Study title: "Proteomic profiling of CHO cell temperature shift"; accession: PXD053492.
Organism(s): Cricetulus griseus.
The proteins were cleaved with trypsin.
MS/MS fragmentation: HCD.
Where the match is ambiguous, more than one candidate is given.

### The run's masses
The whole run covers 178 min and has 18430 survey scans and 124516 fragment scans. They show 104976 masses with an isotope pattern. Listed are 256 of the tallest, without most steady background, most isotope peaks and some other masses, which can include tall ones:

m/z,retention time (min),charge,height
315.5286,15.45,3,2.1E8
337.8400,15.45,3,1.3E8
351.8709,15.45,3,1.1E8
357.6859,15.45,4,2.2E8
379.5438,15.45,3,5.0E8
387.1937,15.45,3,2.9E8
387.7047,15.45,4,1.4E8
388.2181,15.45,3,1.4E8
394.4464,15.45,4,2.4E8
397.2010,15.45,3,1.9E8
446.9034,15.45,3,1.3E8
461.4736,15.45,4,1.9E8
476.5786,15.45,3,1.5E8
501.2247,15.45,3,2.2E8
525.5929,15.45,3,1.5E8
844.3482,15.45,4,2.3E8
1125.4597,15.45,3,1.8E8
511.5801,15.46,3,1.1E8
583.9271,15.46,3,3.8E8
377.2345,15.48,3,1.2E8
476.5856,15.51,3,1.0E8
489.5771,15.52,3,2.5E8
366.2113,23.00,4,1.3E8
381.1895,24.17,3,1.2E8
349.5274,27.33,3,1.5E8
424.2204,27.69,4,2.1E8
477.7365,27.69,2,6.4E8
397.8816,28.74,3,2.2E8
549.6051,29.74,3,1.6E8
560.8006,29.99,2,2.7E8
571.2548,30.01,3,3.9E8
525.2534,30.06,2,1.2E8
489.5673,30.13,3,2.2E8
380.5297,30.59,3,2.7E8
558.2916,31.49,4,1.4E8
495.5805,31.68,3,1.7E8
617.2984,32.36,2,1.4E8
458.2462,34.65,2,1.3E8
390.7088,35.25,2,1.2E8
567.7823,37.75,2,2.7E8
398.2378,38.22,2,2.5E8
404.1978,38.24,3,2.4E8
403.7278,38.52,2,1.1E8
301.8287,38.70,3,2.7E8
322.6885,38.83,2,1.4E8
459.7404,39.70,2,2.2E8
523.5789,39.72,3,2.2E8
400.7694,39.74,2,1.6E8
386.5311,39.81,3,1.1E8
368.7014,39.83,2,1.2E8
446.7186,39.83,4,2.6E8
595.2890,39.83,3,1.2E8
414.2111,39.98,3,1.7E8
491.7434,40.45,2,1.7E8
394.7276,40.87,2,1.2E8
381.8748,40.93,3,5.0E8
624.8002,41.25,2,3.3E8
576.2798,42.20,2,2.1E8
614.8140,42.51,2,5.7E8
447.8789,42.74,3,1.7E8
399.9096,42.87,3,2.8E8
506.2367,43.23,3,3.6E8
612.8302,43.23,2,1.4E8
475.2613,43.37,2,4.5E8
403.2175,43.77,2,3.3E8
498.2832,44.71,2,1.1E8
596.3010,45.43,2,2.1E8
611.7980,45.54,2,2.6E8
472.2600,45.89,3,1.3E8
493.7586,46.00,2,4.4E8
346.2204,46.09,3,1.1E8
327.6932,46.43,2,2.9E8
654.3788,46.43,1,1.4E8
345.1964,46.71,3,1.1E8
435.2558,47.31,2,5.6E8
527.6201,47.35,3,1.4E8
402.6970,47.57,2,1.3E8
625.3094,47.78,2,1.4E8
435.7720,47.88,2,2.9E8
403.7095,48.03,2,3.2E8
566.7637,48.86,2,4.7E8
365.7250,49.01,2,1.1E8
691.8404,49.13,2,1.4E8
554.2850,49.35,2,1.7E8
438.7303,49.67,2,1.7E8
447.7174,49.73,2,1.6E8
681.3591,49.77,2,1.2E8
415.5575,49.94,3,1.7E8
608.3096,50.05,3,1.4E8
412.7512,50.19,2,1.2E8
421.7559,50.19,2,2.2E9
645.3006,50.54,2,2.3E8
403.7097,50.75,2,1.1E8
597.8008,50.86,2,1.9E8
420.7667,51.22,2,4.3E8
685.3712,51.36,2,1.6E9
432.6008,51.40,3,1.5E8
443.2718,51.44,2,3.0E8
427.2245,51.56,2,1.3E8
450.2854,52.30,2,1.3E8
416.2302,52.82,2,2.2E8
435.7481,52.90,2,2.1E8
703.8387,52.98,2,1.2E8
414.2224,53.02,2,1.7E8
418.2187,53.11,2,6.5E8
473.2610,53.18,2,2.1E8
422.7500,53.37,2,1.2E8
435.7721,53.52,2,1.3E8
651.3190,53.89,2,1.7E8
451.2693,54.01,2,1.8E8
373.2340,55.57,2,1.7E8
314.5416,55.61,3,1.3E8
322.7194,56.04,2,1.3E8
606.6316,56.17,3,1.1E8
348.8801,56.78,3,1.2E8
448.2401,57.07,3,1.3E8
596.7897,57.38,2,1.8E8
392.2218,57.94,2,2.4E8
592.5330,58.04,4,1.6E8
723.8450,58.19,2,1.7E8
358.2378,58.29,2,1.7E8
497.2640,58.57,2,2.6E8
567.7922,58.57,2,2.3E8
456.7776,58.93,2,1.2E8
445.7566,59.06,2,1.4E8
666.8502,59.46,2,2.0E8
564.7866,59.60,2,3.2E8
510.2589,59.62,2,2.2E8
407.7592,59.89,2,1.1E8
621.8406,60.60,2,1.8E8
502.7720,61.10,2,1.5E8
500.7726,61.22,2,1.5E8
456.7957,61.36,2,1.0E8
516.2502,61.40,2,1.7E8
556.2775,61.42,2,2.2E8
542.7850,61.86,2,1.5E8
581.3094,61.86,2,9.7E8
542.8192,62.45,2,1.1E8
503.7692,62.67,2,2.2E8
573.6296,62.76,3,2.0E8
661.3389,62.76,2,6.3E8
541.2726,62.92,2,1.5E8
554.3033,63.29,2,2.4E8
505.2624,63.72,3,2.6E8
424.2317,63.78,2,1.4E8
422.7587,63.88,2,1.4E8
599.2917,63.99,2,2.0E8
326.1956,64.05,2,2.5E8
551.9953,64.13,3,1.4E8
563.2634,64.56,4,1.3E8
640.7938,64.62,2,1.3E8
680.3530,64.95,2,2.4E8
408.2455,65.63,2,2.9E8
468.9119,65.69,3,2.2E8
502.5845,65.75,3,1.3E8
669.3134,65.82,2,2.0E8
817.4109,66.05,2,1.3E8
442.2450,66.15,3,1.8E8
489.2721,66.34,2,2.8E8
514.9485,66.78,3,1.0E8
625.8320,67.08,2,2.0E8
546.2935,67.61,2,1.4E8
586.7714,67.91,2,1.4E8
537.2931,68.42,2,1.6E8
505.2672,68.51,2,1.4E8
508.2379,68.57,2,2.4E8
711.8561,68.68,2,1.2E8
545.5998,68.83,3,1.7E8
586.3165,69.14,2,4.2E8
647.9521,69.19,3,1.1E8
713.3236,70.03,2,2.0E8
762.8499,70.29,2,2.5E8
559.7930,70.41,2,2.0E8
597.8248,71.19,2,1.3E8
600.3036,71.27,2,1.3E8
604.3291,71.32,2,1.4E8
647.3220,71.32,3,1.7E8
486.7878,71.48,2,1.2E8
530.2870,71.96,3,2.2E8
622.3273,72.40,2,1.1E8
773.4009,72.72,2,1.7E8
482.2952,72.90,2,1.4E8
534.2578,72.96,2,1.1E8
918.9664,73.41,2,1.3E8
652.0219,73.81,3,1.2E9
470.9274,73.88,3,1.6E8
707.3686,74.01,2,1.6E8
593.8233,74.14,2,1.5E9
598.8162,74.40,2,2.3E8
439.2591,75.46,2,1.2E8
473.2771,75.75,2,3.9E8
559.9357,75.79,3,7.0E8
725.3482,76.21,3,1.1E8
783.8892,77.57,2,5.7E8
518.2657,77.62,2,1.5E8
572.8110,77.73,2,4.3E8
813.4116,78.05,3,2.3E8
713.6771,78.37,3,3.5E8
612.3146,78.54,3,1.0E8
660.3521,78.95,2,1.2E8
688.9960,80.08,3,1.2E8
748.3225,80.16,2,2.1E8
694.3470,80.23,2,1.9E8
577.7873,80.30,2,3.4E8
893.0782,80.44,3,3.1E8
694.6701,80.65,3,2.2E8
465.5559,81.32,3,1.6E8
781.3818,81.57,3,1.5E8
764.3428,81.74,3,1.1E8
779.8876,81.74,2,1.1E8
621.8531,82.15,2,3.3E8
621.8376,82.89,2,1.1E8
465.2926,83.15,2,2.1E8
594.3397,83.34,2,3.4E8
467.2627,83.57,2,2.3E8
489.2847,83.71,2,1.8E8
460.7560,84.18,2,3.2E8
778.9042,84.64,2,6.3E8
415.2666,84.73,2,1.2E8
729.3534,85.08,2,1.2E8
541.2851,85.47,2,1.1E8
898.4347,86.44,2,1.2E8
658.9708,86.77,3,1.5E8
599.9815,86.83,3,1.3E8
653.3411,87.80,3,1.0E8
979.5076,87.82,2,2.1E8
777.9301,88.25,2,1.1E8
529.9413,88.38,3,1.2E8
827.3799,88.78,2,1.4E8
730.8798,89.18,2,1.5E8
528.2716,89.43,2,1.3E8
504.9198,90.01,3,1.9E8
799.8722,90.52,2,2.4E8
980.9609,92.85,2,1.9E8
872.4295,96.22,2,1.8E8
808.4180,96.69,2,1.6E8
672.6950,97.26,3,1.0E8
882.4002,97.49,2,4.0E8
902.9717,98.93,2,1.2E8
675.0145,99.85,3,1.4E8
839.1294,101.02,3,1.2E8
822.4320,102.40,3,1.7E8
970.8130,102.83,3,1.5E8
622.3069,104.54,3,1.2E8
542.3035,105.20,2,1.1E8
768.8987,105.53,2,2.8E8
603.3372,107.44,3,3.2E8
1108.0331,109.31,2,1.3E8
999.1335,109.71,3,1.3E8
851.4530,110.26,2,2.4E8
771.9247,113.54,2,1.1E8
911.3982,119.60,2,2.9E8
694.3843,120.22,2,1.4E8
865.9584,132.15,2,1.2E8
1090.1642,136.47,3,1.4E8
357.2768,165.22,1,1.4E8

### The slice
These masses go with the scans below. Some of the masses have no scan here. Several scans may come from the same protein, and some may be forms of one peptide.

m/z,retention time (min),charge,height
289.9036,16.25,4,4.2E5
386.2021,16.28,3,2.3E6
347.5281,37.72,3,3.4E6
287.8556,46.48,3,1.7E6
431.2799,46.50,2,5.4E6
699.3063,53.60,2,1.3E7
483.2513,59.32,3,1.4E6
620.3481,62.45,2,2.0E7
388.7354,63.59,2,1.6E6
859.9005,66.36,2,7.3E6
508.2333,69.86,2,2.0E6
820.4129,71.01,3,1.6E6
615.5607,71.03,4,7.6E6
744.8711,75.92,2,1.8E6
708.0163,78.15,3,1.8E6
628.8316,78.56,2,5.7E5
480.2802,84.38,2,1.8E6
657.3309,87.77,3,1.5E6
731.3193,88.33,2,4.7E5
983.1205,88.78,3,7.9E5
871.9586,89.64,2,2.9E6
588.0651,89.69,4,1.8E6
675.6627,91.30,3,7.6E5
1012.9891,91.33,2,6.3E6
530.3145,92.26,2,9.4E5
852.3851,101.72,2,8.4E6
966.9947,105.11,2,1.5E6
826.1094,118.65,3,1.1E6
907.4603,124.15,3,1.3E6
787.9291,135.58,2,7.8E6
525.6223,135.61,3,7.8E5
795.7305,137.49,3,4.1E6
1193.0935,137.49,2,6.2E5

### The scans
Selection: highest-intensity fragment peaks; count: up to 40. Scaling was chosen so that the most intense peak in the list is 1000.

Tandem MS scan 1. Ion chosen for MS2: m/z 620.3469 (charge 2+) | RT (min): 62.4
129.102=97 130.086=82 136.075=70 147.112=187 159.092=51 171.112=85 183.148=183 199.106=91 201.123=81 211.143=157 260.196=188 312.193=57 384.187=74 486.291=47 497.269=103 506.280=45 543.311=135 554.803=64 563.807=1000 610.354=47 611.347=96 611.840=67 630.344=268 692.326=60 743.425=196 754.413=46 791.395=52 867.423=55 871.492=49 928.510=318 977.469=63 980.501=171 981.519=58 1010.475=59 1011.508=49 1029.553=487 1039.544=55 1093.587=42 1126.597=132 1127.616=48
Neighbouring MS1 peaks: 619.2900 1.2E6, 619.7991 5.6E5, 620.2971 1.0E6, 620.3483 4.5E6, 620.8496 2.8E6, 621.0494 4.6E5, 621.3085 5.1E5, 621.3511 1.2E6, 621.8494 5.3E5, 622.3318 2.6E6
Assignment: LPTGQLSGPEIK (confidence 99%)
Annotation: {"129.102": "y(1)-H2O", "130.086": "y(1)-NH3", "147.112": "y(1)", "171.112": "int. PT-CO", "183.148": "a(2)", "199.106": "int. PT", "201.123": "int. LS", "211.143": "b(2)", "260.196": "y(2)", "312.193": "b(3)", "384.187": "int. PTGQ", "486.291": "y(4)", "497.269": "b(5)", "506.280": "y(10)-H2O++", "543.311": "y(5)", "554.803": "y(11)-H2O++", "563.807": "y(11)++", "610.354": "b(6)", "611.347": "precursor-H2O++", "611.840": "precursor-NH3++", "630.344": "y(6)", "743.425": "y(7)", "754.413": "b(8)", "871.492": "y(8)", "928.510": "y(9)", "980.501": "b(10)", "1029.553": "y(10)", "1093.587": "b(11)", "1126.597": "y(11)"}

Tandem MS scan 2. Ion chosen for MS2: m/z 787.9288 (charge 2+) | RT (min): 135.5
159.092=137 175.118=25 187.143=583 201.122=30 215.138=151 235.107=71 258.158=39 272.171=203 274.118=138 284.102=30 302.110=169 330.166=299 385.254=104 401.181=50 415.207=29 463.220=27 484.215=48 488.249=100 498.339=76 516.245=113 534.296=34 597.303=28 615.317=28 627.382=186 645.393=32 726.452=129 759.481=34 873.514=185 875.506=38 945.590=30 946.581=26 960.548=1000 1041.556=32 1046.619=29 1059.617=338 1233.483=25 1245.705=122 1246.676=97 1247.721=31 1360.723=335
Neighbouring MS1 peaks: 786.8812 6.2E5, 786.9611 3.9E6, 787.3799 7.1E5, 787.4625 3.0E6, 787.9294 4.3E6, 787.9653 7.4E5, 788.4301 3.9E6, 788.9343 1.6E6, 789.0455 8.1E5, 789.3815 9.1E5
Assignment: TIDWVSFVEIIPR (confidence 99%)
Annotation: {"159.092": "imm(W)", "175.118": "y(1)", "187.143": "a(2)", "215.138": "b(2)", "235.107": "int. SF", "272.171": "y(2)", "330.166": "b(3)", "385.254": "y(3)", "401.181": "int. DWV", "463.220": "int. SFVE", "488.249": "a(4)", "498.339": "y(4)", "516.245": "b(4)", "597.303": "b(5)-H2O", "615.317": "b(5)", "627.382": "y(5)", "726.452": "y(6)", "873.514": "y(7)", "960.548": "y(8)", "1059.617": "y(9)", "1245.705": "y(10)", "1360.723": "y(11)"}

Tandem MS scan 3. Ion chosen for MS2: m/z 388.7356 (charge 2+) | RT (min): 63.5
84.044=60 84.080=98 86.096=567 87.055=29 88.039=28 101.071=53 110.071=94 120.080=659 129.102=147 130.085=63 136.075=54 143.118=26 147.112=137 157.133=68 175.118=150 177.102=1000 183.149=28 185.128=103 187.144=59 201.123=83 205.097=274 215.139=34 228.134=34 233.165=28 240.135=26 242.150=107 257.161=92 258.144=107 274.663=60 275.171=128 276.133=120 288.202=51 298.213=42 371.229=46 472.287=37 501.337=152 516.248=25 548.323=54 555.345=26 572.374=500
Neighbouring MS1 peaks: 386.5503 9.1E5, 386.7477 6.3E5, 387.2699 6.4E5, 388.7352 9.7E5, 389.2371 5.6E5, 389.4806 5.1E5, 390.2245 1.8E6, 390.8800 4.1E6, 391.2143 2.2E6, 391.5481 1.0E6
Assignment: GFALLQK (confidence 45%); or anything else (confidence 55%)
Annotation: {"84.044": "imm(Q-NH3)", "84.080": "imm(K-NH3)", "86.096": "imm(L/I)", "101.071": "imm(Q)", "120.080": "imm(F)", "129.102": "y(1)-H2O", "130.085": "y(1)-NH3", "147.112": "y(1)", "157.133": "int. AL-CO", "177.102": "a(2)", "185.128": "int. AL", "205.097": "b(2)", "242.150": "int. LQ", "257.161": "y(2)-H2O", "258.144": "y(2)-NH3", "275.171": "y(2)", "276.133": "b(3)", "298.213": "int. ALL", "371.229": "y(3)-NH3", "501.337": "y(4)", "555.345": "y(5)-NH3", "572.374": "y(5)"}

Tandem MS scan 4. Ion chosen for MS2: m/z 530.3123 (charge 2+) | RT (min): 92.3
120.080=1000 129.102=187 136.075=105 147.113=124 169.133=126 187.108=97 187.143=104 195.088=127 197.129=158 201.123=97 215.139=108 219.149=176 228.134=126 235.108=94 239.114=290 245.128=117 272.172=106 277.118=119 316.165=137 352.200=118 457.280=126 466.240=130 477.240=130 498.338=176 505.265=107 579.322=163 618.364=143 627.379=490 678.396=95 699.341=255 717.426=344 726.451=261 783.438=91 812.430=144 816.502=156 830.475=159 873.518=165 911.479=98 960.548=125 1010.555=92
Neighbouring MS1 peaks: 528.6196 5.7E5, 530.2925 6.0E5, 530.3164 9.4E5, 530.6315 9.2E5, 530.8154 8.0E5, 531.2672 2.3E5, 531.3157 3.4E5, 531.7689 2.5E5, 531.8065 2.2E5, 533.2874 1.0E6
Against scan 2, the neutral mass is about 515.23 Da lighter. The peaks in common include scan 2's y(2), y(4), y(5), y(6), y(7) and y(8).
Assignment: VSFVEIIPR (confidence 99%)
Annotation: {"120.080": "imm(F)", "187.108": "b(2)", "272.172": "y(2)", "316.165": "b(3)-H2O", "498.338": "y(4)", "627.379": "y(5)", "726.451": "y(6)", "873.518": "y(7)", "960.548": "y(8)"}

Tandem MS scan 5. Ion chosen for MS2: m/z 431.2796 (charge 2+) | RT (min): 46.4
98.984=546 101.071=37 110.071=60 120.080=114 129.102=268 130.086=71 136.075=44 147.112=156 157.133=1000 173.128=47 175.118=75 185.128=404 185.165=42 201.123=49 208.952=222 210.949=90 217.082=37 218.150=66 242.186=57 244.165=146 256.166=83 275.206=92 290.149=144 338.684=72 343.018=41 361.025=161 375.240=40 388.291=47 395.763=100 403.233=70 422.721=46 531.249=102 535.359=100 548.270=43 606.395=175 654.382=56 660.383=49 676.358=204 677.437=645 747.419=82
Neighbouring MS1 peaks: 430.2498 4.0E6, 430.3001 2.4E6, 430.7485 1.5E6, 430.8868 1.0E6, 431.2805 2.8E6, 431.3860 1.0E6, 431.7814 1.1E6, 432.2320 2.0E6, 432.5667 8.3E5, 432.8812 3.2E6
Assignment: ALAAFLKK (confidence 99%)
Annotation: {"120.080": "imm(F)", "129.102": "y(1)-H2O", "130.086": "y(1)-NH3", "147.112": "y(1)", "157.133": "a(2)", "185.128": "b(2)", "242.186": "int. LK", "256.166": "b(3)", "275.206": "y(2)", "290.149": "int. AAF", "388.291": "y(3)", "395.763": "y(7)++", "403.233": "int. LAAF", "535.359": "y(4)", "606.395": "y(5)", "677.437": "y(6)"}

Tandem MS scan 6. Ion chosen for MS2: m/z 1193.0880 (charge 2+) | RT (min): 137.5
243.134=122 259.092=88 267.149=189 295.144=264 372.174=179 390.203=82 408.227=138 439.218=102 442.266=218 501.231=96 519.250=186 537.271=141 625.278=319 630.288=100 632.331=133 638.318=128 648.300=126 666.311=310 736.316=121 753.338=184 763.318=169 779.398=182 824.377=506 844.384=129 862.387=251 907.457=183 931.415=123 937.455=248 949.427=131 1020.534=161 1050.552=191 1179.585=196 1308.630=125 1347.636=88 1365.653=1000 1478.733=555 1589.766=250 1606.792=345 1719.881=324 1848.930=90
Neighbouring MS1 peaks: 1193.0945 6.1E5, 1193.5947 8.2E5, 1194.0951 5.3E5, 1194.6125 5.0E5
Assignment: FFLEEIQLGEELLAQGEYEK (confidence 99%)
Annotation: {"243.134": "int. LE", "259.092": "int. EE", "267.149": "a(2)", "295.144": "b(2)", "372.174": "int. LEE", "390.203": "int. FLE", "408.227": "b(3)", "439.218": "y(3)", "537.271": "b(4)", "625.278": "y(5)", "638.318": "a(5)", "648.300": "b(5)-H2O", "666.311": "b(5)", "736.316": "y(6)-NH3", "753.338": "y(6)", "779.398": "b(6)", "824.377": "y(7)", "907.457": "b(7)", "937.455": "y(8)", "1020.534": "b(8)", "1050.552": "y(9)", "1179.585": "y(10)", "1308.630": "y(11)", "1347.636": "y(12)-H2O", "1365.653": "y(12)", "1478.733": "y(13)", "1589.766": "y(14)-NH3", "1606.792": "y(14)", "1719.881": "y(15)", "1848.930": "y(16)"}

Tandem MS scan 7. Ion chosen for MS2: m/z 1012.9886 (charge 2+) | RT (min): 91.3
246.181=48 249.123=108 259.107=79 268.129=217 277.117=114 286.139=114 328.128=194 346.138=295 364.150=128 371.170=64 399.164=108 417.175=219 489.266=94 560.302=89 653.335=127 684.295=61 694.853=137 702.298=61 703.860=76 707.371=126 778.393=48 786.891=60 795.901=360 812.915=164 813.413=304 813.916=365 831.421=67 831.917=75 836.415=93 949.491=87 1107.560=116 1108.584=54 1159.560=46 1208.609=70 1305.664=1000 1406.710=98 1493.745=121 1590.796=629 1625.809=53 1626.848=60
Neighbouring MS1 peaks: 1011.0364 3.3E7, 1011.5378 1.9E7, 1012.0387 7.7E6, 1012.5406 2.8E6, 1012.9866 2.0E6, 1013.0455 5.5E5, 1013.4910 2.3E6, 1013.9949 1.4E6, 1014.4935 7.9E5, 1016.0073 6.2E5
Assignment: EFSAPSTPTGTLEFAGGEVK (confidence 99%)
Annotation: {"246.181": "y(2)", "249.123": "a(2)", "259.107": "b(2)-H2O", "268.129": "int. PST-H2O", "277.117": "b(2)", "286.139": "int. PST", "346.138": "b(3)-H2O", "364.150": "b(3)", "417.175": "b(4)-H2O", "489.266": "y(5)", "560.302": "y(6)", "653.335": "y(13)++", "694.853": "y(14)-H2O++", "703.860": "y(14)++", "707.371": "y(7)", "786.891": "y(16)-H2O++", "795.901": "y(16)++", "831.421": "y(17)++", "831.917": "y(17)++ isotope", "836.415": "y(8)", "949.491": "y(9)", "1107.560": "y(11)", "1208.609": "y(12)", "1305.664": "y(13)", "1406.710": "y(14)", "1493.745": "y(15)", "1590.796": "y(16)"}

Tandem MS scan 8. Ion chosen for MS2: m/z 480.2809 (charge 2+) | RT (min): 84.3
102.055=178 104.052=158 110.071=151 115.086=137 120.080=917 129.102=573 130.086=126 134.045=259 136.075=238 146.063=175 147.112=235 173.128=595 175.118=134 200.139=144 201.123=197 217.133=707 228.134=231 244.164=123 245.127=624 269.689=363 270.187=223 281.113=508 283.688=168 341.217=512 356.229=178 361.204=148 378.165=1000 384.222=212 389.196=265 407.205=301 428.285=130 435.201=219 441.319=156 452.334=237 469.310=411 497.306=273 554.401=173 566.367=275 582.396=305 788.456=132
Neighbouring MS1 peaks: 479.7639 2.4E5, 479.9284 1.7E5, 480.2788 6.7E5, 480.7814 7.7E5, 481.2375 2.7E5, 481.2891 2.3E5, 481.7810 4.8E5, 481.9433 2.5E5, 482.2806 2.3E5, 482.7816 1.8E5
Assignment: IKNIIPFD (confidence 98%)
Annotation: {"120.080": "imm(F)", "134.045": "y(1)", "281.113": "y(2)", "341.217": "int. NII", "356.229": "b(3)", "378.165": "y(3)", "441.319": "a(4)", "469.310": "b(4)", "554.401": "a(5)", "582.396": "b(5)"}

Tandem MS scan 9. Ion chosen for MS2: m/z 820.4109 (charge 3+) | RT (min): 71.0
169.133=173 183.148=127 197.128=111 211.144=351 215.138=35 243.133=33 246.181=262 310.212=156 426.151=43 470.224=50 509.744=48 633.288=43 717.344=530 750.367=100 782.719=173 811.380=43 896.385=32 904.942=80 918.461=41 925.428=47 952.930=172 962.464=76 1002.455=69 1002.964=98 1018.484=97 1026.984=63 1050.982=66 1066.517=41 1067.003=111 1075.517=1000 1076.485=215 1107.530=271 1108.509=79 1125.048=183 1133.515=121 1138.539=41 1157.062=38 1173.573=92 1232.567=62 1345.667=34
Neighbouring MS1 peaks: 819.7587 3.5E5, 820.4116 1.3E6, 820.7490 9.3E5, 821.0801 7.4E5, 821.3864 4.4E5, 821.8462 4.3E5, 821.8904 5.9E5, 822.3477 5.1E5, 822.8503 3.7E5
Assignment: IPVPEDKYTALVDNEEREDVK (confidence 99%)
Annotation: {"169.133": "int. PV-CO", "183.148": "a(2)", "197.128": "int. PV", "211.144": "b(2)", "246.181": "y(2)", "310.212": "b(3)", "470.224": "int. PEDK", "509.744": "y(8)++", "633.288": "int. PEDKY", "717.344": "y(18)+++", "750.367": "y(13)-H2O++", "782.719": "y(20)+++", "904.942": "y(15)++", "962.464": "y(16)++", "1018.484": "y(8)", "1026.984": "y(17)++", "1066.517": "y(18)-H2O++", "1067.003": "y(18)-NH3++", "1075.517": "y(18)++", "1107.530": "b(19)++", "1125.048": "y(19)++", "1133.515": "y(9)", "1157.062": "b(20)++", "1173.573": "y(20)++", "1232.567": "y(10)", "1345.667": "y(11)"}

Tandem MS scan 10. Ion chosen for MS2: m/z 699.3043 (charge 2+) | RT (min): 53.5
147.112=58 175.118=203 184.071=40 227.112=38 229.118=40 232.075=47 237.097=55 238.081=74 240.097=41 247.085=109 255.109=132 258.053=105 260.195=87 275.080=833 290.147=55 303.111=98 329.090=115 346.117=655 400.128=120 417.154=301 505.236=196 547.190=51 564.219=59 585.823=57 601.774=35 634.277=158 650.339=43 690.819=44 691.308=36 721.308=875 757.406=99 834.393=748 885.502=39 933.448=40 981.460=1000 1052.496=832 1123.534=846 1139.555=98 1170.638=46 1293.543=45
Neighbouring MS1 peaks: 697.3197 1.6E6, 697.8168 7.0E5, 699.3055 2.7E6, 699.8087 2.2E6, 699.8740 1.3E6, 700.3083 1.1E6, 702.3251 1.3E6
Assignment: NC(cam)AAFLSESQDR (confidence 99%)
Annotation: {"175.118": "y(1)", "232.075": "int. C(cam)A", "247.085": "a(2)", "258.053": "b(2)-NH3", "275.080": "b(2)", "290.147": "y(2)", "303.111": "int. C(cam)AA", "329.090": "b(3)-NH3", "346.117": "b(3)", "400.128": "b(4)-NH3", "417.154": "b(4)", "505.236": "y(4)", "547.190": "b(5)-NH3", "564.219": "b(5)", "634.277": "y(5)", "721.308": "y(6)", "834.393": "y(7)", "981.460": "y(8)", "1052.496": "y(9)", "1123.534": "y(10)"}

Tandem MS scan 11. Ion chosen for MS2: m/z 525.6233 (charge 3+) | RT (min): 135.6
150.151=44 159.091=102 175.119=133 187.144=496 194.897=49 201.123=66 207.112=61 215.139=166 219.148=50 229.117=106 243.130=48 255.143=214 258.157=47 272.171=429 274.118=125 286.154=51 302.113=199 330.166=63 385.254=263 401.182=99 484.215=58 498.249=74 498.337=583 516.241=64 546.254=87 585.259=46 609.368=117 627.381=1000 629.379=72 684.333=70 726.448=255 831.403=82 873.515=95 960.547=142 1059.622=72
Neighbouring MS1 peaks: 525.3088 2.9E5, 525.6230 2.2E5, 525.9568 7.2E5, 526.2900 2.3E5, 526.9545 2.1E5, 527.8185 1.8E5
Same neutral mass as scan 2, at another charge and at about the same time. Shared peaks include that scan's y(2), y(3), y(4), y(5), y(6), y(7), y(8) and y(9).
Assignment: TIDWVSFVEIIPR (confidence 99%)
Annotation: {"159.091": "imm(W)", "175.119": "y(1)", "187.144": "a(2)", "201.123": "int. ID-CO", "215.139": "b(2)", "229.117": "int. ID", "255.143": "y(2)-NH3", "258.157": "int. WV-CO", "272.171": "y(2)", "274.118": "int. DW-CO", "286.154": "int. WV", "302.113": "int. DW", "330.166": "b(3)", "385.254": "y(3)", "401.182": "int. DWV", "498.337": "y(4)", "516.241": "b(4)", "609.368": "y(5)-H2O", "627.381": "y(5)", "684.333": "b(6)-H2O", "726.448": "y(6)", "831.403": "b(7)-H2O", "873.515": "y(7)", "960.547": "y(8)", "1059.622": "y(9)"}

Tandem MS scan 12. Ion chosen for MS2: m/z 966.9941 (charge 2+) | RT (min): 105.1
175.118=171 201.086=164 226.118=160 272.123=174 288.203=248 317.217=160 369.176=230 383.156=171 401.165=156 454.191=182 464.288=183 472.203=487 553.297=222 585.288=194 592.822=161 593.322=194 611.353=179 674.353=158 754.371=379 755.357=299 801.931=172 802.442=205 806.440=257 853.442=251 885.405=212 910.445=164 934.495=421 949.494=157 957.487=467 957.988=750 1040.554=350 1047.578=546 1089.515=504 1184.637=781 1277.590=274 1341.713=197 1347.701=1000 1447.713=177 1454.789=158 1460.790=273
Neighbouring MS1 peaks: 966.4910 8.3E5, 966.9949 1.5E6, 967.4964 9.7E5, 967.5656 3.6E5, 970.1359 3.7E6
Assignment: EAEAAIYHLQLFEELR as its M+1 isotope (confidence 90%)
Annotation: {"175.118": "y(1)", "201.086": "b(2)", "272.123": "int. AEA", "288.203": "y(2)", "383.156": "b(4)-H2O", "401.165": "b(4)", "454.191": "b(5)-H2O", "472.203": "b(5)", "585.288": "b(6)", "592.822": "y(9)++", "593.322": "y(9)++ isotope", "674.353": "y(10)++", "801.931": "y(13)++", "806.440": "y(6)", "885.405": "b(8)", "934.495": "y(7)", "957.487": "precursor-H2O++", "957.988": "precursor-NH3++", "1047.578": "y(8)", "1184.637": "y(9)", "1347.701": "y(10)", "1460.790": "y(11)"}

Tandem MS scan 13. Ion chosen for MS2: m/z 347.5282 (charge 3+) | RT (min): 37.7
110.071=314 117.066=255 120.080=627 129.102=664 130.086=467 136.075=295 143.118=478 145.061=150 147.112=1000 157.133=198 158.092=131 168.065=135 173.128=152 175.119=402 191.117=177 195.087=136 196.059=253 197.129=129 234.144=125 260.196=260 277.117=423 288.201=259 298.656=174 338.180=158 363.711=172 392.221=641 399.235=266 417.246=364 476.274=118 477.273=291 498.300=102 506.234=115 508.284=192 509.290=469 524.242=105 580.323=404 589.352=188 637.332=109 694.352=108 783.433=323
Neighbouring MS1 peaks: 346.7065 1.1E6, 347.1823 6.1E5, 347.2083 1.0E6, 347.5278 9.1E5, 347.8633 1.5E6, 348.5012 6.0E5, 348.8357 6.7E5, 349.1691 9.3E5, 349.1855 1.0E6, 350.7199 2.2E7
Assignment: SGIGHESLLK (confidence 99%)
Annotation: {"110.071": "imm(H)", "117.066": "a(2)", "129.102": "y(1)-H2O", "130.086": "y(1)-NH3", "145.061": "b(2)", "147.112": "y(1)", "260.196": "y(2)", "363.711": "y(6)++", "392.221": "y(7)++", "477.273": "y(9)++", "589.352": "y(5)", "783.433": "y(7)"}

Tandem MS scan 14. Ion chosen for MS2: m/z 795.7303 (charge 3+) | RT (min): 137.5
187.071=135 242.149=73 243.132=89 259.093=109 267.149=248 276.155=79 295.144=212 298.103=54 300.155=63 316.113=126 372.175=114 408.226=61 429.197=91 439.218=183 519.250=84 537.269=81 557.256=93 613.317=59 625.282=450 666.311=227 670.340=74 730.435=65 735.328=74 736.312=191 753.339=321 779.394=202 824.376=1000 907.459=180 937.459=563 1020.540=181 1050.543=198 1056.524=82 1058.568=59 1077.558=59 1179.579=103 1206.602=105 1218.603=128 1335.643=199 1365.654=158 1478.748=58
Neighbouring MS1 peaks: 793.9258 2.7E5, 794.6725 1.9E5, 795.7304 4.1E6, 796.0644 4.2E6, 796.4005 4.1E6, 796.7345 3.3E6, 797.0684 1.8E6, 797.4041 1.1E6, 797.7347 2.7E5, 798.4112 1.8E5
Same neutral mass as scan 6, in a different charge state and at about the same time. The peaks in common include that scan's y(3), y(5), y(6), y(7), y(8), y(9), y(10) and y(12).
Assignment: FFLEEIQLGEELLAQGEYEK (confidence 99%)
Annotation: {"187.071": "int. GE", "242.149": "int. IQ", "243.132": "int. LE", "259.093": "int. EE", "267.149": "a(2)", "276.155": "y(2)", "295.144": "b(2)", "298.103": "int. GEE-H2O", "300.155": "int. LGE", "316.113": "int. GEE", "372.175": "int. LEE", "408.226": "b(3)", "429.197": "int. LGEE", "439.218": "y(3)", "537.269": "b(4)", "625.282": "y(5)", "666.311": "b(5)", "735.328": "y(6)-H2O", "736.312": "y(6)-NH3", "753.339": "y(6)", "779.394": "b(6)", "824.376": "y(7)", "907.459": "b(7)", "937.459": "y(8)", "1020.540": "b(8)", "1050.543": "y(9)", "1077.558": "b(9)", "1179.579": "y(10)", "1206.602": "b(10)", "1335.643": "b(11)", "1365.654": "y(12)"}
Further peaks fit a co-eluting peptide: EKIEAELQDIC(cam)NDVLELLDK, 3+, precursor 796.40. Ions: y(6) 730.435, b(9) 1056.524, y(9) 1058.568, y(10) 1218.603

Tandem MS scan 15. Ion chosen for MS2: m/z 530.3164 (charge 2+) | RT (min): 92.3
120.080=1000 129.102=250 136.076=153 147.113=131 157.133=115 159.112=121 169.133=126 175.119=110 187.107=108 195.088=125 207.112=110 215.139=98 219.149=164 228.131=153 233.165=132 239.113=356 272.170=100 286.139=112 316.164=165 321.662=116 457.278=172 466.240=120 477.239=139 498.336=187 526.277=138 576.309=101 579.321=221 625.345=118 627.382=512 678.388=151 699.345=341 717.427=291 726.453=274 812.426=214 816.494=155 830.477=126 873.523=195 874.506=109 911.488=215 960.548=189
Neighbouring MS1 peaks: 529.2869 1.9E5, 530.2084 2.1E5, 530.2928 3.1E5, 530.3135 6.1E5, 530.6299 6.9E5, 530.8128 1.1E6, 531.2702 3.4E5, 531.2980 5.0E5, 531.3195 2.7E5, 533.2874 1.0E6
The same precursor as scan 4 and at about the same time. Shared peaks include scan 4's b(2), y(2), y(4), y(5), y(6), y(7) and y(8).
Assignment: VSFVEIIPR (confidence 90%)
Annotation: {"120.080": "imm(F)", "159.112": "a(2)", "175.119": "y(1)", "187.107": "b(2)", "272.170": "y(2)", "316.164": "b(3)-H2O", "498.336": "y(4)", "627.382": "y(5)", "726.453": "y(6)", "873.523": "y(7)", "960.548": "y(8)"}

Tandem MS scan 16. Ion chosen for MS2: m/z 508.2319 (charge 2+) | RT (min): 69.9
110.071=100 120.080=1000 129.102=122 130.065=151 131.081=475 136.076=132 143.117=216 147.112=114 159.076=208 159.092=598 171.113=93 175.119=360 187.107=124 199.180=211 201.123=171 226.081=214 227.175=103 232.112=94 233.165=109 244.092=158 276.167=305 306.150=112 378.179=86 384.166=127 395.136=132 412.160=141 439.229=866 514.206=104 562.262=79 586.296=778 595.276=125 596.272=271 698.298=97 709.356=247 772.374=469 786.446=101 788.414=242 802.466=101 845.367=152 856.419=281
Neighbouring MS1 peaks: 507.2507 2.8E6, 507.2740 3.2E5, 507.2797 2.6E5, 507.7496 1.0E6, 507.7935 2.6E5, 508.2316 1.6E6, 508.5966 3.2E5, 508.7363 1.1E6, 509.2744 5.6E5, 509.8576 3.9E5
Assignment: ENWFYTR (confidence 99%)
Annotation: {"120.080": "imm(F)", "136.076": "imm(Y)", "159.092": "imm(W)", "175.119": "y(1)", "226.081": "b(2)-H2O", "244.092": "b(2)", "276.167": "y(2)", "378.179": "y(5)-NH3++", "412.160": "b(3)-H2O", "439.229": "y(3)", "586.296": "y(4)", "772.374": "y(5)"}

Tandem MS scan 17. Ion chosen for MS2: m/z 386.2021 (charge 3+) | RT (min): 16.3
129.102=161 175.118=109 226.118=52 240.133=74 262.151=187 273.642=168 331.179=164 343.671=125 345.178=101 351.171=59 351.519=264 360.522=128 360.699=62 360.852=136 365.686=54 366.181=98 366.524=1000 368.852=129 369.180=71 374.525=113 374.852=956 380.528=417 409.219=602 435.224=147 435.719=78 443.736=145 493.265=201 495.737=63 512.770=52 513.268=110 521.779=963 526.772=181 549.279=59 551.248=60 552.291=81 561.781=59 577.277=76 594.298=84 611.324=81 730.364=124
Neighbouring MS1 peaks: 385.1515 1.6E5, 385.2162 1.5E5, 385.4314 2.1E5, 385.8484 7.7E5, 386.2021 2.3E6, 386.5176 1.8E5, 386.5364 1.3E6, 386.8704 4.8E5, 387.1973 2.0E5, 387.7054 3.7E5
Assignment: NGVRPSHFSR (confidence 99%)
Annotation: {"175.118": "y(1)", "262.151": "y(2)", "273.642": "y(4)++", "365.686": "y(6)++", "366.181": "b(7)-NH3++", "380.528": "precursor-NH3+++", "409.219": "y(3)", "435.224": "y(7)-NH3++", "443.736": "y(7)++", "493.265": "y(8)++", "512.770": "y(9)-H2O++", "513.268": "y(9)-NH3++", "521.779": "y(9)++", "594.298": "b(6)-NH3", "611.324": "b(6)", "730.364": "y(6)"}

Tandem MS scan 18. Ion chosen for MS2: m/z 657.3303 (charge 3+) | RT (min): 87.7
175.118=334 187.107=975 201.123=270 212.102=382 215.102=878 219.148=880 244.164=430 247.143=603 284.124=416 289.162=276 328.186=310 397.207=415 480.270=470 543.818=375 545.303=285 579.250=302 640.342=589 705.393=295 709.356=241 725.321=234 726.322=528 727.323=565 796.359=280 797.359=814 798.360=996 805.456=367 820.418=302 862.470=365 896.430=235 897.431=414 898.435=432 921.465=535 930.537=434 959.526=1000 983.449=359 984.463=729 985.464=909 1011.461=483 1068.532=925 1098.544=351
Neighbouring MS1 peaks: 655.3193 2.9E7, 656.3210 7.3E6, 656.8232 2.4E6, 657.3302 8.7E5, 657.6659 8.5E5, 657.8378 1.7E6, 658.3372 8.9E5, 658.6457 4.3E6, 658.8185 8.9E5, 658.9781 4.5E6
Assignment: DARPSIC(cam)PNPGFIEQLR (confidence 90%)
Annotation: {"175.118": "y(1)", "212.102": "b(4)-NH3++", "480.270": "y(8)++", "545.303": "y(4)", "640.342": "b(6)", "805.456": "y(6)", "862.470": "y(7)", "897.431": "b(8)", "898.435": "b(16)++", "959.526": "y(8)", "1011.461": "b(9)"}

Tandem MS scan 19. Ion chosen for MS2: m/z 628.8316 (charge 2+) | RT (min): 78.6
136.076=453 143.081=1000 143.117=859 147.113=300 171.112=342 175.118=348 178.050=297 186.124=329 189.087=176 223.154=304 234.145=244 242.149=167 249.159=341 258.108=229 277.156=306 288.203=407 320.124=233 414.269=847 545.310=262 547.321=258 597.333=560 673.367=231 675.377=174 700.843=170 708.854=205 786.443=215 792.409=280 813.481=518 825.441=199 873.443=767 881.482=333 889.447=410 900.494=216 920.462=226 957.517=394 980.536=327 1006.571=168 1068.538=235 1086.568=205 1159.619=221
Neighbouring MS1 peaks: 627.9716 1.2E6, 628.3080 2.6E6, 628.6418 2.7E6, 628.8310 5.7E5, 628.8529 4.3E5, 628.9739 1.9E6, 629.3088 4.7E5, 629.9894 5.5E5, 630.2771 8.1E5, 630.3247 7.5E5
Assignment: GLEGNLQMPGIK (confidence 99%)
Annotation: {"143.117": "a(2)", "147.113": "y(1)", "171.112": "b(2)", "414.269": "y(4)", "545.310": "y(5)", "673.367": "y(6)", "786.443": "y(7)", "900.494": "y(8)", "957.517": "y(9)", "1068.538": "y(10)-H2O", "1086.568": "y(10)"}

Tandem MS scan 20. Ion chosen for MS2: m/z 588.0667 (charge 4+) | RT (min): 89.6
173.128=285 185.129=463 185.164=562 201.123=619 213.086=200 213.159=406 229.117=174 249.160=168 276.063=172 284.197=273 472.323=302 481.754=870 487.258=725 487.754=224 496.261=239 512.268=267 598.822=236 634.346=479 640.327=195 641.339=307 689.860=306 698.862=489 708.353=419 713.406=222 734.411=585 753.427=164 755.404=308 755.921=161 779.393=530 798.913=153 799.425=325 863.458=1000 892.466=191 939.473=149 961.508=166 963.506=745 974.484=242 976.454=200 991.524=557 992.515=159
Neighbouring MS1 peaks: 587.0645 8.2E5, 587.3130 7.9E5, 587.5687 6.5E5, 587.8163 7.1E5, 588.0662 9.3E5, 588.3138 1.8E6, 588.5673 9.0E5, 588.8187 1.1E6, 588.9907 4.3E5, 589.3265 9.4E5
Assignment: ISVGAPDLSLEASEGGIKLPHMK (confidence 90%)
Annotation: {"173.128": "a(2)", "201.123": "b(2)", "512.268": "y(4)", "598.822": "y(11)++", "634.346": "y(12)++", "640.327": "b(7)", "641.339": "y(18)+++", "689.860": "y(13)-H2O++", "698.862": "y(13)++", "755.404": "y(14)++", "798.913": "y(15)++", "961.508": "y(18)++"}
Further peaks fit a co-eluting peptide: VLALAGFEVEK, 2+, precursor 588.34. Ions: b(2) 213.159, b(3) 284.197, y(6) 708.353, y(7) 779.393, y(9) 963.506

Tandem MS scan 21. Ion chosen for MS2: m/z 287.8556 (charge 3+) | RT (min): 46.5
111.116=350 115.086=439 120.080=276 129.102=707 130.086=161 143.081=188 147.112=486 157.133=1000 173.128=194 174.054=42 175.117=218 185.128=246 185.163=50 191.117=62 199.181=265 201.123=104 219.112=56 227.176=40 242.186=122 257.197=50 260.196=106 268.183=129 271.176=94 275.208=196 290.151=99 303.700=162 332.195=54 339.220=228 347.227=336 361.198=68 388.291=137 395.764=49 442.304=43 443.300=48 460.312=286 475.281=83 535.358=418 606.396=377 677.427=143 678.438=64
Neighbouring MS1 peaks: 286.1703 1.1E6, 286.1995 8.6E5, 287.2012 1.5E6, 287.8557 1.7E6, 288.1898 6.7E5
Same neutral mass as scan 5, in a different charge state and at about the same time. Shared peaks include scan 5's b(2), y(1), y(2), y(3), y(4), y(5), y(6) and y(7)++.
Assignment: ALAAFLKK (confidence 99%)
Annotation: {"115.086": "int. AA-CO", "120.080": "imm(F)", "129.102": "y(1)-H2O", "130.086": "y(1)-NH3", "143.081": "int. AA", "147.112": "y(1)", "157.133": "a(2)", "185.128": "b(2)", "191.117": "int. AF-CO", "219.112": "int. AF", "242.186": "int. LK", "257.197": "y(2)-H2O", "268.183": "y(4)++", "275.208": "y(2)", "290.151": "int. AAF", "303.700": "y(5)++", "332.195": "int. AFL", "339.220": "y(6)++", "388.291": "y(3)", "395.764": "y(7)++", "535.358": "y(4)", "606.396": "y(5)", "677.427": "y(6)"}

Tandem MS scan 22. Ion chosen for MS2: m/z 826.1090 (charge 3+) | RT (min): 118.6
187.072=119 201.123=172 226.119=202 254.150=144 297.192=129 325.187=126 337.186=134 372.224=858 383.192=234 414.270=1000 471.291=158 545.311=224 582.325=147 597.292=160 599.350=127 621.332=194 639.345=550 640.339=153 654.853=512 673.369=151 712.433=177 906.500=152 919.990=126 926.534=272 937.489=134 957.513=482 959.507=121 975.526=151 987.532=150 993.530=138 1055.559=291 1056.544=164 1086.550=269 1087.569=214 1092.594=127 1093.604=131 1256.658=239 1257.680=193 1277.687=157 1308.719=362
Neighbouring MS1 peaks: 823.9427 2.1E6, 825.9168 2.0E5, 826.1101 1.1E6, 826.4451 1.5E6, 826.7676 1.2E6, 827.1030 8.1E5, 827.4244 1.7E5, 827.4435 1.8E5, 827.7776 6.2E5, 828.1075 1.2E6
Against scan 19, the neutral mass is about 1219.66 Da heavier. Recurring here: scan 19's y(4), y(5), y(6), y(9) and y(10).
Assignment: GPAVGGSLPGISVQGLEGNLQMPGIK (confidence 99%)
Annotation: {"187.072": "int. EG", "201.123": "int. SL", "226.119": "b(3)", "297.192": "a(4)", "325.187": "b(4)", "337.186": "y(6)++", "414.270": "y(4)", "545.311": "y(5)", "582.325": "int. PGISVQ", "621.332": "b(8)-H2O", "639.345": "b(8)", "673.369": "y(6)", "906.500": "b(11)", "957.513": "y(9)", "975.526": "b(12)-H2O", "993.530": "b(12)", "1086.550": "y(10)", "1092.594": "b(13)", "1093.604": "b(13) isotope", "1256.658": "y(12)", "1277.687": "b(15)"}

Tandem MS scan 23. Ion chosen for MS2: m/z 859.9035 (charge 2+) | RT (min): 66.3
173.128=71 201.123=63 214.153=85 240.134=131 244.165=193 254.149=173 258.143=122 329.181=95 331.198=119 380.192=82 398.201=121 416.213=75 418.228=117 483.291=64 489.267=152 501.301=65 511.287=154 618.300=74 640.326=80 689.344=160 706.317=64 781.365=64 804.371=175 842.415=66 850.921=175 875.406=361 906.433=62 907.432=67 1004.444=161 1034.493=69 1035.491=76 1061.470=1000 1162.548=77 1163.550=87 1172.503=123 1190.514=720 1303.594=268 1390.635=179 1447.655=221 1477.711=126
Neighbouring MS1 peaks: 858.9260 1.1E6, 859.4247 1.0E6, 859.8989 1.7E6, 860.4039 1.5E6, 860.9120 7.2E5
Assignment: ASLGSLEGEADAEASSPK (confidence 99%)
Annotation: {"173.128": "int. SL-CO", "201.123": "int. SL", "240.134": "int. SLG-H2O", "244.165": "y(2)", "254.149": "b(3)-H2O", "258.143": "int. SLG", "329.181": "b(4)", "331.198": "y(3)", "398.201": "b(5)-H2O", "416.213": "b(5)", "418.228": "y(4)", "489.267": "y(5)", "511.287": "b(6)-H2O", "618.300": "y(6)", "640.326": "b(7)-H2O", "689.344": "y(7)", "804.371": "y(8)", "875.406": "y(9)", "1004.444": "y(10)", "1061.470": "y(11)", "1172.503": "y(12)-H2O", "1190.514": "y(12)", "1303.594": "y(13)", "1390.635": "y(14)", "1447.655": "y(15)"}

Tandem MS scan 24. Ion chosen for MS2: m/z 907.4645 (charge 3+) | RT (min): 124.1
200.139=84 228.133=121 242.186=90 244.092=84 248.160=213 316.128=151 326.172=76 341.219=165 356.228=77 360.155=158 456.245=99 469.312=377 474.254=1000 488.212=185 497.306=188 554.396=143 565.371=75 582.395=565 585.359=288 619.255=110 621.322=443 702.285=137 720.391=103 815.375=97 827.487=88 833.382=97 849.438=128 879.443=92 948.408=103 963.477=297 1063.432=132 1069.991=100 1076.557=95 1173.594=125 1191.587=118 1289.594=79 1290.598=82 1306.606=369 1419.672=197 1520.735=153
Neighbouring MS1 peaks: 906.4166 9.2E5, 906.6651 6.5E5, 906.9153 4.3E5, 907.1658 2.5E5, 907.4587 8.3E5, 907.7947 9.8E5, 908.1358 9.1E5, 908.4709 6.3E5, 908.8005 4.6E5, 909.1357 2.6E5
Compared with scan 8, this peptide measures about 1760.82 Da heavier. The peaks in common include that scan's b(3), b(4) and b(5).
Assignment: IKNIIPFDQMTIDDLNEVFPETK (confidence 99%)
Annotation: {"200.139": "int. NI-CO", "228.133": "int. NI", "242.186": "b(2)", "244.092": "int. DQ", "248.160": "y(2)", "341.219": "int. NII", "356.228": "b(3)", "360.155": "int. PFD", "456.245": "y(4)-H2O", "469.312": "b(4)", "474.254": "y(4)", "488.212": "int. PFDQ", "565.371": "b(5)-NH3", "582.395": "b(5)", "619.255": "int. PFDQM", "621.322": "y(5)", "720.391": "y(6)", "849.438": "y(7)", "963.477": "y(8)", "1069.991": "y(18)++", "1076.557": "y(9)", "1191.587": "y(10)", "1289.594": "y(11)-NH3", "1290.598": "y(11)-NH3 isotope", "1306.606": "y(11)", "1520.735": "y(13)"}

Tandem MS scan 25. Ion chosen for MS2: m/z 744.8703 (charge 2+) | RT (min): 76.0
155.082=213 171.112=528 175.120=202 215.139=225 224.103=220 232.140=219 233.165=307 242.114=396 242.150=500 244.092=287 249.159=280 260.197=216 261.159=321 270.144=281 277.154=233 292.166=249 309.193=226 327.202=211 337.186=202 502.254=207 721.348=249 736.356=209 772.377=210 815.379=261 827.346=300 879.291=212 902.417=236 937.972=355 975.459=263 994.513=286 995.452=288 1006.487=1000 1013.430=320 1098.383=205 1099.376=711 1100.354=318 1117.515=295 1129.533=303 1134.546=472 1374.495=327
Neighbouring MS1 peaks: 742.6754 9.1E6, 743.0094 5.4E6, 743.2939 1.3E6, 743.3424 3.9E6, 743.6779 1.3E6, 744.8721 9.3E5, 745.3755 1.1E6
Assignment: GPSLQGDLAMSGDIK (confidence 90%)
Annotation: {"155.082": "b(2)", "224.103": "b(3)-H2O", "242.114": "b(3)", "260.197": "y(2)", "337.186": "b(4)-H2O", "502.254": "y(5)-NH3", "721.348": "y(7)", "736.356": "precursor-NH3++", "1006.487": "y(10)", "1117.515": "y(11)-NH3", "1134.546": "y(11)"}

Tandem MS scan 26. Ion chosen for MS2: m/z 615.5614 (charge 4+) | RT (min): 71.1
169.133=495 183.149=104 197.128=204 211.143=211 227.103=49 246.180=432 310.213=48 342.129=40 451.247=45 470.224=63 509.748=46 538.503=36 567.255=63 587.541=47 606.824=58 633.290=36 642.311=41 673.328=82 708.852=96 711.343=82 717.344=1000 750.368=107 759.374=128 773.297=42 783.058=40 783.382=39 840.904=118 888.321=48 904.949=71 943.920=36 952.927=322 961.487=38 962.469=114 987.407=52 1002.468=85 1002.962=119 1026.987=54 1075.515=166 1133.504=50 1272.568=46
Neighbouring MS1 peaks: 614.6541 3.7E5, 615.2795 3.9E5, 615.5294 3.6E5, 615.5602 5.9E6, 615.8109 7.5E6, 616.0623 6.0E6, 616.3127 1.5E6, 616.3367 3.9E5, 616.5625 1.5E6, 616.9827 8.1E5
The same neutral mass as scan 9, in a different charge state and at about the same time. Recurring here: scan 9's b(3), y(2), y(9), y(15)++, y(16)++, y(17)++, y(18)++ and y(18)+++.
Assignment: IPVPEDKYTALVDNEEREDVK (confidence 99%)
Annotation: {"169.133": "int. PV-CO", "183.149": "a(2)", "197.128": "int. PV", "211.143": "b(2)", "227.103": "int. PE", "246.180": "y(2)", "310.213": "b(3)", "342.129": "int. PED", "470.224": "int. PEDK", "567.255": "y(9)++", "633.290": "int. PEDKY", "673.328": "y(11)++", "708.852": "y(12)++", "717.344": "y(18)+++", "750.368": "y(19)+++", "759.374": "y(13)++", "840.904": "y(14)++", "904.949": "y(15)++", "962.469": "y(16)++", "1026.987": "y(17)++", "1075.515": "y(18)++", "1133.504": "y(9)"}

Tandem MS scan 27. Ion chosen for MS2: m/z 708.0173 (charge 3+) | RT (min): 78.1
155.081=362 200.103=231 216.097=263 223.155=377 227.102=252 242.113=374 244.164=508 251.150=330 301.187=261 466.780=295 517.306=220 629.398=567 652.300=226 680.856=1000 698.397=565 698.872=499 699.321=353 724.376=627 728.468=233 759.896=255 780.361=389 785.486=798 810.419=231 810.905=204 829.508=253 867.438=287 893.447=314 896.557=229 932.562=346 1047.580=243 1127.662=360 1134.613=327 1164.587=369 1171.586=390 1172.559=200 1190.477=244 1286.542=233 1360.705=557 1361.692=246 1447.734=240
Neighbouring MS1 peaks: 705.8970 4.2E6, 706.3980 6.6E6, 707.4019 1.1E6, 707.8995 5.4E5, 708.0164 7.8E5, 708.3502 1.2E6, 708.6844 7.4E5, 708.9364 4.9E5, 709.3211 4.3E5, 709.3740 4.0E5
Assignment: GPSFNTASPESDFGVSLKGPK (confidence 99%)
Annotation: {"155.081": "b(2)", "216.097": "int. NT", "227.102": "int. PE", "242.113": "b(3)", "244.164": "y(2)", "301.187": "y(3)", "466.780": "y(9)++", "629.398": "y(6)", "680.856": "y(13)++", "724.376": "y(14)++", "728.468": "y(7)", "759.896": "y(15)++", "785.486": "y(8)", "810.419": "y(16)++", "867.438": "y(17)++", "932.562": "y(9)", "1047.580": "y(10)", "1134.613": "y(11)", "1190.477": "b(12)", "1360.705": "y(13)", "1447.734": "y(14)"}

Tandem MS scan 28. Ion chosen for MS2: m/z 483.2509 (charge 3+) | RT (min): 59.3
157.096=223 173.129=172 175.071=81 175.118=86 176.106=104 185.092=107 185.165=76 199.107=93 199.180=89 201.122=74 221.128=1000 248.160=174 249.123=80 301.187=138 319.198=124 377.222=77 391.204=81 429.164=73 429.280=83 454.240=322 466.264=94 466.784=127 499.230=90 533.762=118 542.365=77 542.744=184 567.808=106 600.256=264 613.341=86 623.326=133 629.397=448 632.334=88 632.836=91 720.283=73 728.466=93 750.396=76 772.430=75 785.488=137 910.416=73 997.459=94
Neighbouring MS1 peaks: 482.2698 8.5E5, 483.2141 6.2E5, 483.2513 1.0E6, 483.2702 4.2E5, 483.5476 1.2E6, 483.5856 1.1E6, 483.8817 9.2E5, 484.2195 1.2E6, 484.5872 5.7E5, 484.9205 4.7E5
Relative to scan 27, this peptide measures about 674.30 Da lighter. Shared peaks include that scan's y(3), y(6), y(7), y(8) and y(9)++.
Assignment: SPESDFGVSLKGPK (confidence 99%)
Annotation: {"157.096": "a(2)", "185.092": "b(2)", "301.187": "y(3)", "429.164": "int. PESD", "429.280": "y(4)", "454.240": "y(13)+++", "466.784": "y(9)++", "542.365": "y(5)", "567.808": "y(11)++", "623.326": "y(12)-H2O++", "629.397": "y(6)", "632.334": "y(12)++", "632.836": "y(12)++ isotope", "720.283": "b(7)", "728.466": "y(7)", "785.488": "y(8)"}

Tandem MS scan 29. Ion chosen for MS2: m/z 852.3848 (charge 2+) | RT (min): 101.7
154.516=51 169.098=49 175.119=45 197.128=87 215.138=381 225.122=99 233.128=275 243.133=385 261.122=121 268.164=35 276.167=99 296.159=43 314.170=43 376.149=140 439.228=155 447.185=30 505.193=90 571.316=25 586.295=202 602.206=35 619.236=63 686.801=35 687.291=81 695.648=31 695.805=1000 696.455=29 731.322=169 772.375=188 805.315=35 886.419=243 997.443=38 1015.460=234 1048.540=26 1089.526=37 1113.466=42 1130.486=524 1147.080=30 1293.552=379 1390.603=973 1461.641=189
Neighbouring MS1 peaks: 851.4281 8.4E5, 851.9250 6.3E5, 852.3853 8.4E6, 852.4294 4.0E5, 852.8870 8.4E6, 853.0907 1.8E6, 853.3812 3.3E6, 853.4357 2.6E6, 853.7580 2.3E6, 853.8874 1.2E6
Compared with scan 16, this peptide measures about 688.31 Da heavier. The peaks in common include scan 16's y(1), y(2), y(3), y(4) and y(5).
Assignment: ELAPYDENWFYTR (confidence 99%)
Annotation: {"169.098": "int. AP", "175.119": "y(1)", "215.138": "a(2)", "225.122": "b(2)-H2O", "233.128": "int. PY-CO", "243.133": "b(2)", "261.122": "int. PY", "276.167": "y(2)", "296.159": "b(3)-H2O", "314.170": "b(3)", "376.149": "int. PYD", "439.228": "y(3)", "447.185": "int. APYD", "505.193": "int. PYDE", "586.295": "y(4)", "619.236": "int. PYDEN", "686.801": "y(10)-H2O++", "687.291": "y(10)-NH3++", "695.805": "y(10)++", "731.322": "y(11)++", "772.375": "y(5)", "805.315": "int. PYDENW", "886.419": "y(6)", "997.443": "y(7)-H2O", "1015.460": "y(7)", "1113.466": "y(8)-NH3", "1130.486": "y(8)", "1293.552": "y(9)", "1390.603": "y(10)", "1461.641": "y(11)"}

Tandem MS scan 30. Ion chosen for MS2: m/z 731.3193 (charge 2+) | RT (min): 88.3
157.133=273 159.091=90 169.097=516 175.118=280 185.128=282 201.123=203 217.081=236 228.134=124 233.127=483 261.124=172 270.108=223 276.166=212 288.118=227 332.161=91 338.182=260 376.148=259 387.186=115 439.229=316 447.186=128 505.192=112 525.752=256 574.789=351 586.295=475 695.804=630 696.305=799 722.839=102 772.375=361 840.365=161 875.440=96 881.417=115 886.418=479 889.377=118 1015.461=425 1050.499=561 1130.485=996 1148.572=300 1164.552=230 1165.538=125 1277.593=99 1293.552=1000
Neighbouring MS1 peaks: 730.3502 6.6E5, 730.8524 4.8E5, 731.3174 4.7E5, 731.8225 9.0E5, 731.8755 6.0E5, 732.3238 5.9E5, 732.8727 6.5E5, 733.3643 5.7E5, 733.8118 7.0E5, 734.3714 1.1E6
Relative to scan 29, this peptide measures about 242.13 Da lighter. Shared peaks include scan 29's y(3), y(4), y(5), y(6), y(7), y(8), y(9) and y(10)++.
Assignment: APYDENWFYTR (confidence 99%)
Annotation: {"159.091": "imm(W)", "169.097": "b(2)", "175.118": "y(1)", "233.127": "int. PY-CO", "261.124": "int. PY", "276.166": "y(2)", "332.161": "b(3)", "376.148": "int. PYD", "439.229": "y(3)", "447.186": "b(4)", "505.192": "int. PYDE", "586.295": "y(4)", "695.804": "y(10)++", "696.305": "y(10)++ isotope", "772.375": "y(5)", "886.418": "y(6)", "1015.461": "y(7)", "1130.485": "y(8)", "1293.552": "y(9)"}

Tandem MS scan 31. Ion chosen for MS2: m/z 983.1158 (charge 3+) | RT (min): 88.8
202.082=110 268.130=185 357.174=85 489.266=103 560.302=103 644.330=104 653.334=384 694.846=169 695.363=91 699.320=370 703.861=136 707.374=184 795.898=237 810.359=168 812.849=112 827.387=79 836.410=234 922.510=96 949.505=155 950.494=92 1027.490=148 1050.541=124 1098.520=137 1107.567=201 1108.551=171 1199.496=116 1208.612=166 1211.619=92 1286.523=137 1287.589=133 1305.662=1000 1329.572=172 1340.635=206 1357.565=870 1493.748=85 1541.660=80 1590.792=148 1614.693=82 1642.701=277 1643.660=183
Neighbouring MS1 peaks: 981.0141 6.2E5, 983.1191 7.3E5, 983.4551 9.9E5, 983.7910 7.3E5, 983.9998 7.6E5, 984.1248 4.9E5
Relative to scan 7, the neutral mass is about 922.36 Da heavier. Recurring here: that scan's y(11), y(12), y(13), y(13)++, y(14)++, y(15), y(16) and y(16)++. Moved by the same mass: scan 7's b(2) to 1199.496 (b(10) here), b(3) to 1286.523 (b(11) here).
Assignment: SNSFSDEREFSAPSTPTGTLEFAGGEVK (confidence 99%)
Annotation: {"202.082": "b(2)", "357.174": "int. APST", "489.266": "y(5)", "560.302": "y(6)", "644.330": "y(13)-H2O++", "653.334": "y(13)++", "694.846": "y(14)-H2O++", "703.861": "y(14)++", "707.374": "y(7)", "795.898": "y(16)++", "812.849": "b(15)-H2O++", "836.410": "y(8)", "949.505": "y(9)", "1050.541": "y(10)", "1107.567": "y(11)", "1199.496": "b(10)", "1208.612": "y(12)", "1286.523": "b(11)", "1305.662": "y(13)", "1329.572": "a(12)", "1357.565": "b(12)", "1493.748": "y(15)", "1541.660": "b(14)", "1590.792": "y(16)", "1614.693": "a(15)", "1642.701": "b(15)"}

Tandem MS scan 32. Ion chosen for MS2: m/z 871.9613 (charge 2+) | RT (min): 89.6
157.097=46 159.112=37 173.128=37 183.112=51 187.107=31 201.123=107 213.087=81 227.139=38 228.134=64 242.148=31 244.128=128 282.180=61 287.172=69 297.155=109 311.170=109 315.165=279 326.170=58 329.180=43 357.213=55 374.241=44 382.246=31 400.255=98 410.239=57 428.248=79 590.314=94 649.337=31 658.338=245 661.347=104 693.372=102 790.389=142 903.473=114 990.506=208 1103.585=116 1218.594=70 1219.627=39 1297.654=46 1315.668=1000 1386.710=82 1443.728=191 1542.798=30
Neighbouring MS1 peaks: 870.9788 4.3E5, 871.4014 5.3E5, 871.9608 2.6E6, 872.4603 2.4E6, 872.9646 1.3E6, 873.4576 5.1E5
Assignment: ISVGAPDLSLEASEGGIK (confidence 99%)
Annotation: {"157.097": "int. VG", "159.112": "int. SV-CO", "173.128": "a(2)", "183.112": "b(2)-H2O", "187.107": "int. SV", "201.123": "b(2)", "213.087": "int. PD", "228.134": "int. VGA", "244.128": "int. SVG", "282.180": "b(3)-H2O", "315.165": "int. SVGA", "326.170": "int. PDL", "357.213": "b(4)", "374.241": "y(4)", "400.255": "a(5)", "410.239": "b(5)-H2O", "428.248": "b(5)", "590.314": "y(6)", "649.337": "y(13)-H2O++", "658.338": "y(13)++", "661.347": "y(7)", "790.389": "y(8)", "903.473": "y(9)", "990.506": "y(10)", "1103.585": "y(11)", "1297.654": "y(13)-H2O", "1315.668": "y(13)", "1386.710": "y(14)", "1443.728": "y(15)", "1542.798": "y(16)"}

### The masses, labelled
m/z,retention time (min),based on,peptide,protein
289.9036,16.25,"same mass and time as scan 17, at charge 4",NGVRPSHFSR,Small ribosomal subunit protein eS19 (A0A061HVT8)
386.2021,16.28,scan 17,NGVRPSHFSR,Small ribosomal subunit protein eS19 (A0A061HVT8)
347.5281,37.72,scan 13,SGIGHESLLK,Gpatch11
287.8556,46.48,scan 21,ALAAFLKK,Small ribosomal subunit protein eS19 (A0A061HVT8)
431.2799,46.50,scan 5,ALAAFLKK,Small ribosomal subunit protein eS19 (A0A061HVT8)
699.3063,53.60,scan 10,NC(cam)AAFLSESQDR,Atp5pd
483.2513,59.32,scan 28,SPESDFGVSLKGPK,Ahnak
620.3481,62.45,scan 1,LPTGQLSGPEIK,Ahnak
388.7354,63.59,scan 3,GFALLQK (only a guess),"Gpatch11, if the peptide is right"
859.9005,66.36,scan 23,ASLGSLEGEADAEASSPK,Ahnak
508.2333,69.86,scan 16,ENWFYTR,Small ribosomal subunit protein eS19 (A0A061HVT8)
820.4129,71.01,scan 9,IPVPEDKYTALVDNEEREDVK,Atp5pd
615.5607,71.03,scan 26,IPVPEDKYTALVDNEEREDVK,Atp5pd
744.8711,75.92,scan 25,GPSLQGDLAMSGDIK,Ahnak
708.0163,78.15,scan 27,GPSFNTASPESDFGVSLKGPK,Ahnak
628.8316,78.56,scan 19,GLEGNLQMPGIK,Ahnak
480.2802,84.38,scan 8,IKNIIPFD,Atp5pd
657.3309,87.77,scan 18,DARPSIC(cam)PNPGFIEQLR,Dusp19
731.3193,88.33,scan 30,APYDENWFYTR,Small ribosomal subunit protein eS19 (A0A061HVT8)
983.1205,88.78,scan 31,SNSFSDEREFSAPSTPTGTLEFAGGEVK,Ahnak
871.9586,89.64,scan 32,ISVGAPDLSLEASEGGIK,Ahnak
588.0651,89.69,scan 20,ISVGAPDLSLEASEGGIKLPHMK,Ahnak
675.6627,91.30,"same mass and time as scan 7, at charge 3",EFSAPSTPTGTLEFAGGEVK,Ahnak
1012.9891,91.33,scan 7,EFSAPSTPTGTLEFAGGEVK,Ahnak
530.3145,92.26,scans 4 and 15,VSFVEIIPR,Atp5pd
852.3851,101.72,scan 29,ELAPYDENWFYTR,Small ribosomal subunit protein eS19 (A0A061HVT8)
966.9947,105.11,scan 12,EAEAAIYHLQLFEELR as its M+1 isotope,Pkm
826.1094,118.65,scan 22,GPAVGGSLPGISVQGLEGNLQMPGIK,Ahnak
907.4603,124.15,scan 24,IKNIIPFDQMTIDDLNEVFPETK,Atp5pd
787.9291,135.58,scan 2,TIDWVSFVEIIPR,Atp5pd
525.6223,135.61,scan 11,TIDWVSFVEIIPR,Atp5pd
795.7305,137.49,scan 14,FFLEEIQLGEELLAQGEYEK,Tomm20
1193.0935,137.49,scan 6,FFLEEIQLGEELLAQGEYEK,Tomm20

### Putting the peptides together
- Scans 1, 7, 19, 20, 22, 23, 25, 27, 28, 31 and 32: 11 peptides of Neuroblast differentiation-associated protein AHNAK isoform X20 (Ahnak, A0A9J7GVT0). These scans cover residues 5047-5061, 5065-5087, 5153-5178, 5186-5197, 5214-5234, 5416-5433 and 5448-5475 of its 5551 residues.
- Scans 2, 4, 8, 9, 10, 11, 15, 24 and 26: 6 peptides of ATP synthase peripheral stalk subunit d, mitochondrial (Atp5pd, G3GTF9). These scans cover residues 10-22, 79-111 and 122-144 of its 161 residues.
- Scans 5, 16, 17, 21, 29 and 30: 5 peptides of Small ribosomal subunit protein eS19 (LOC113830751, A0A061HVT8). These scans cover residues 17-24, 44-56 and 85-94 of its 145 residues.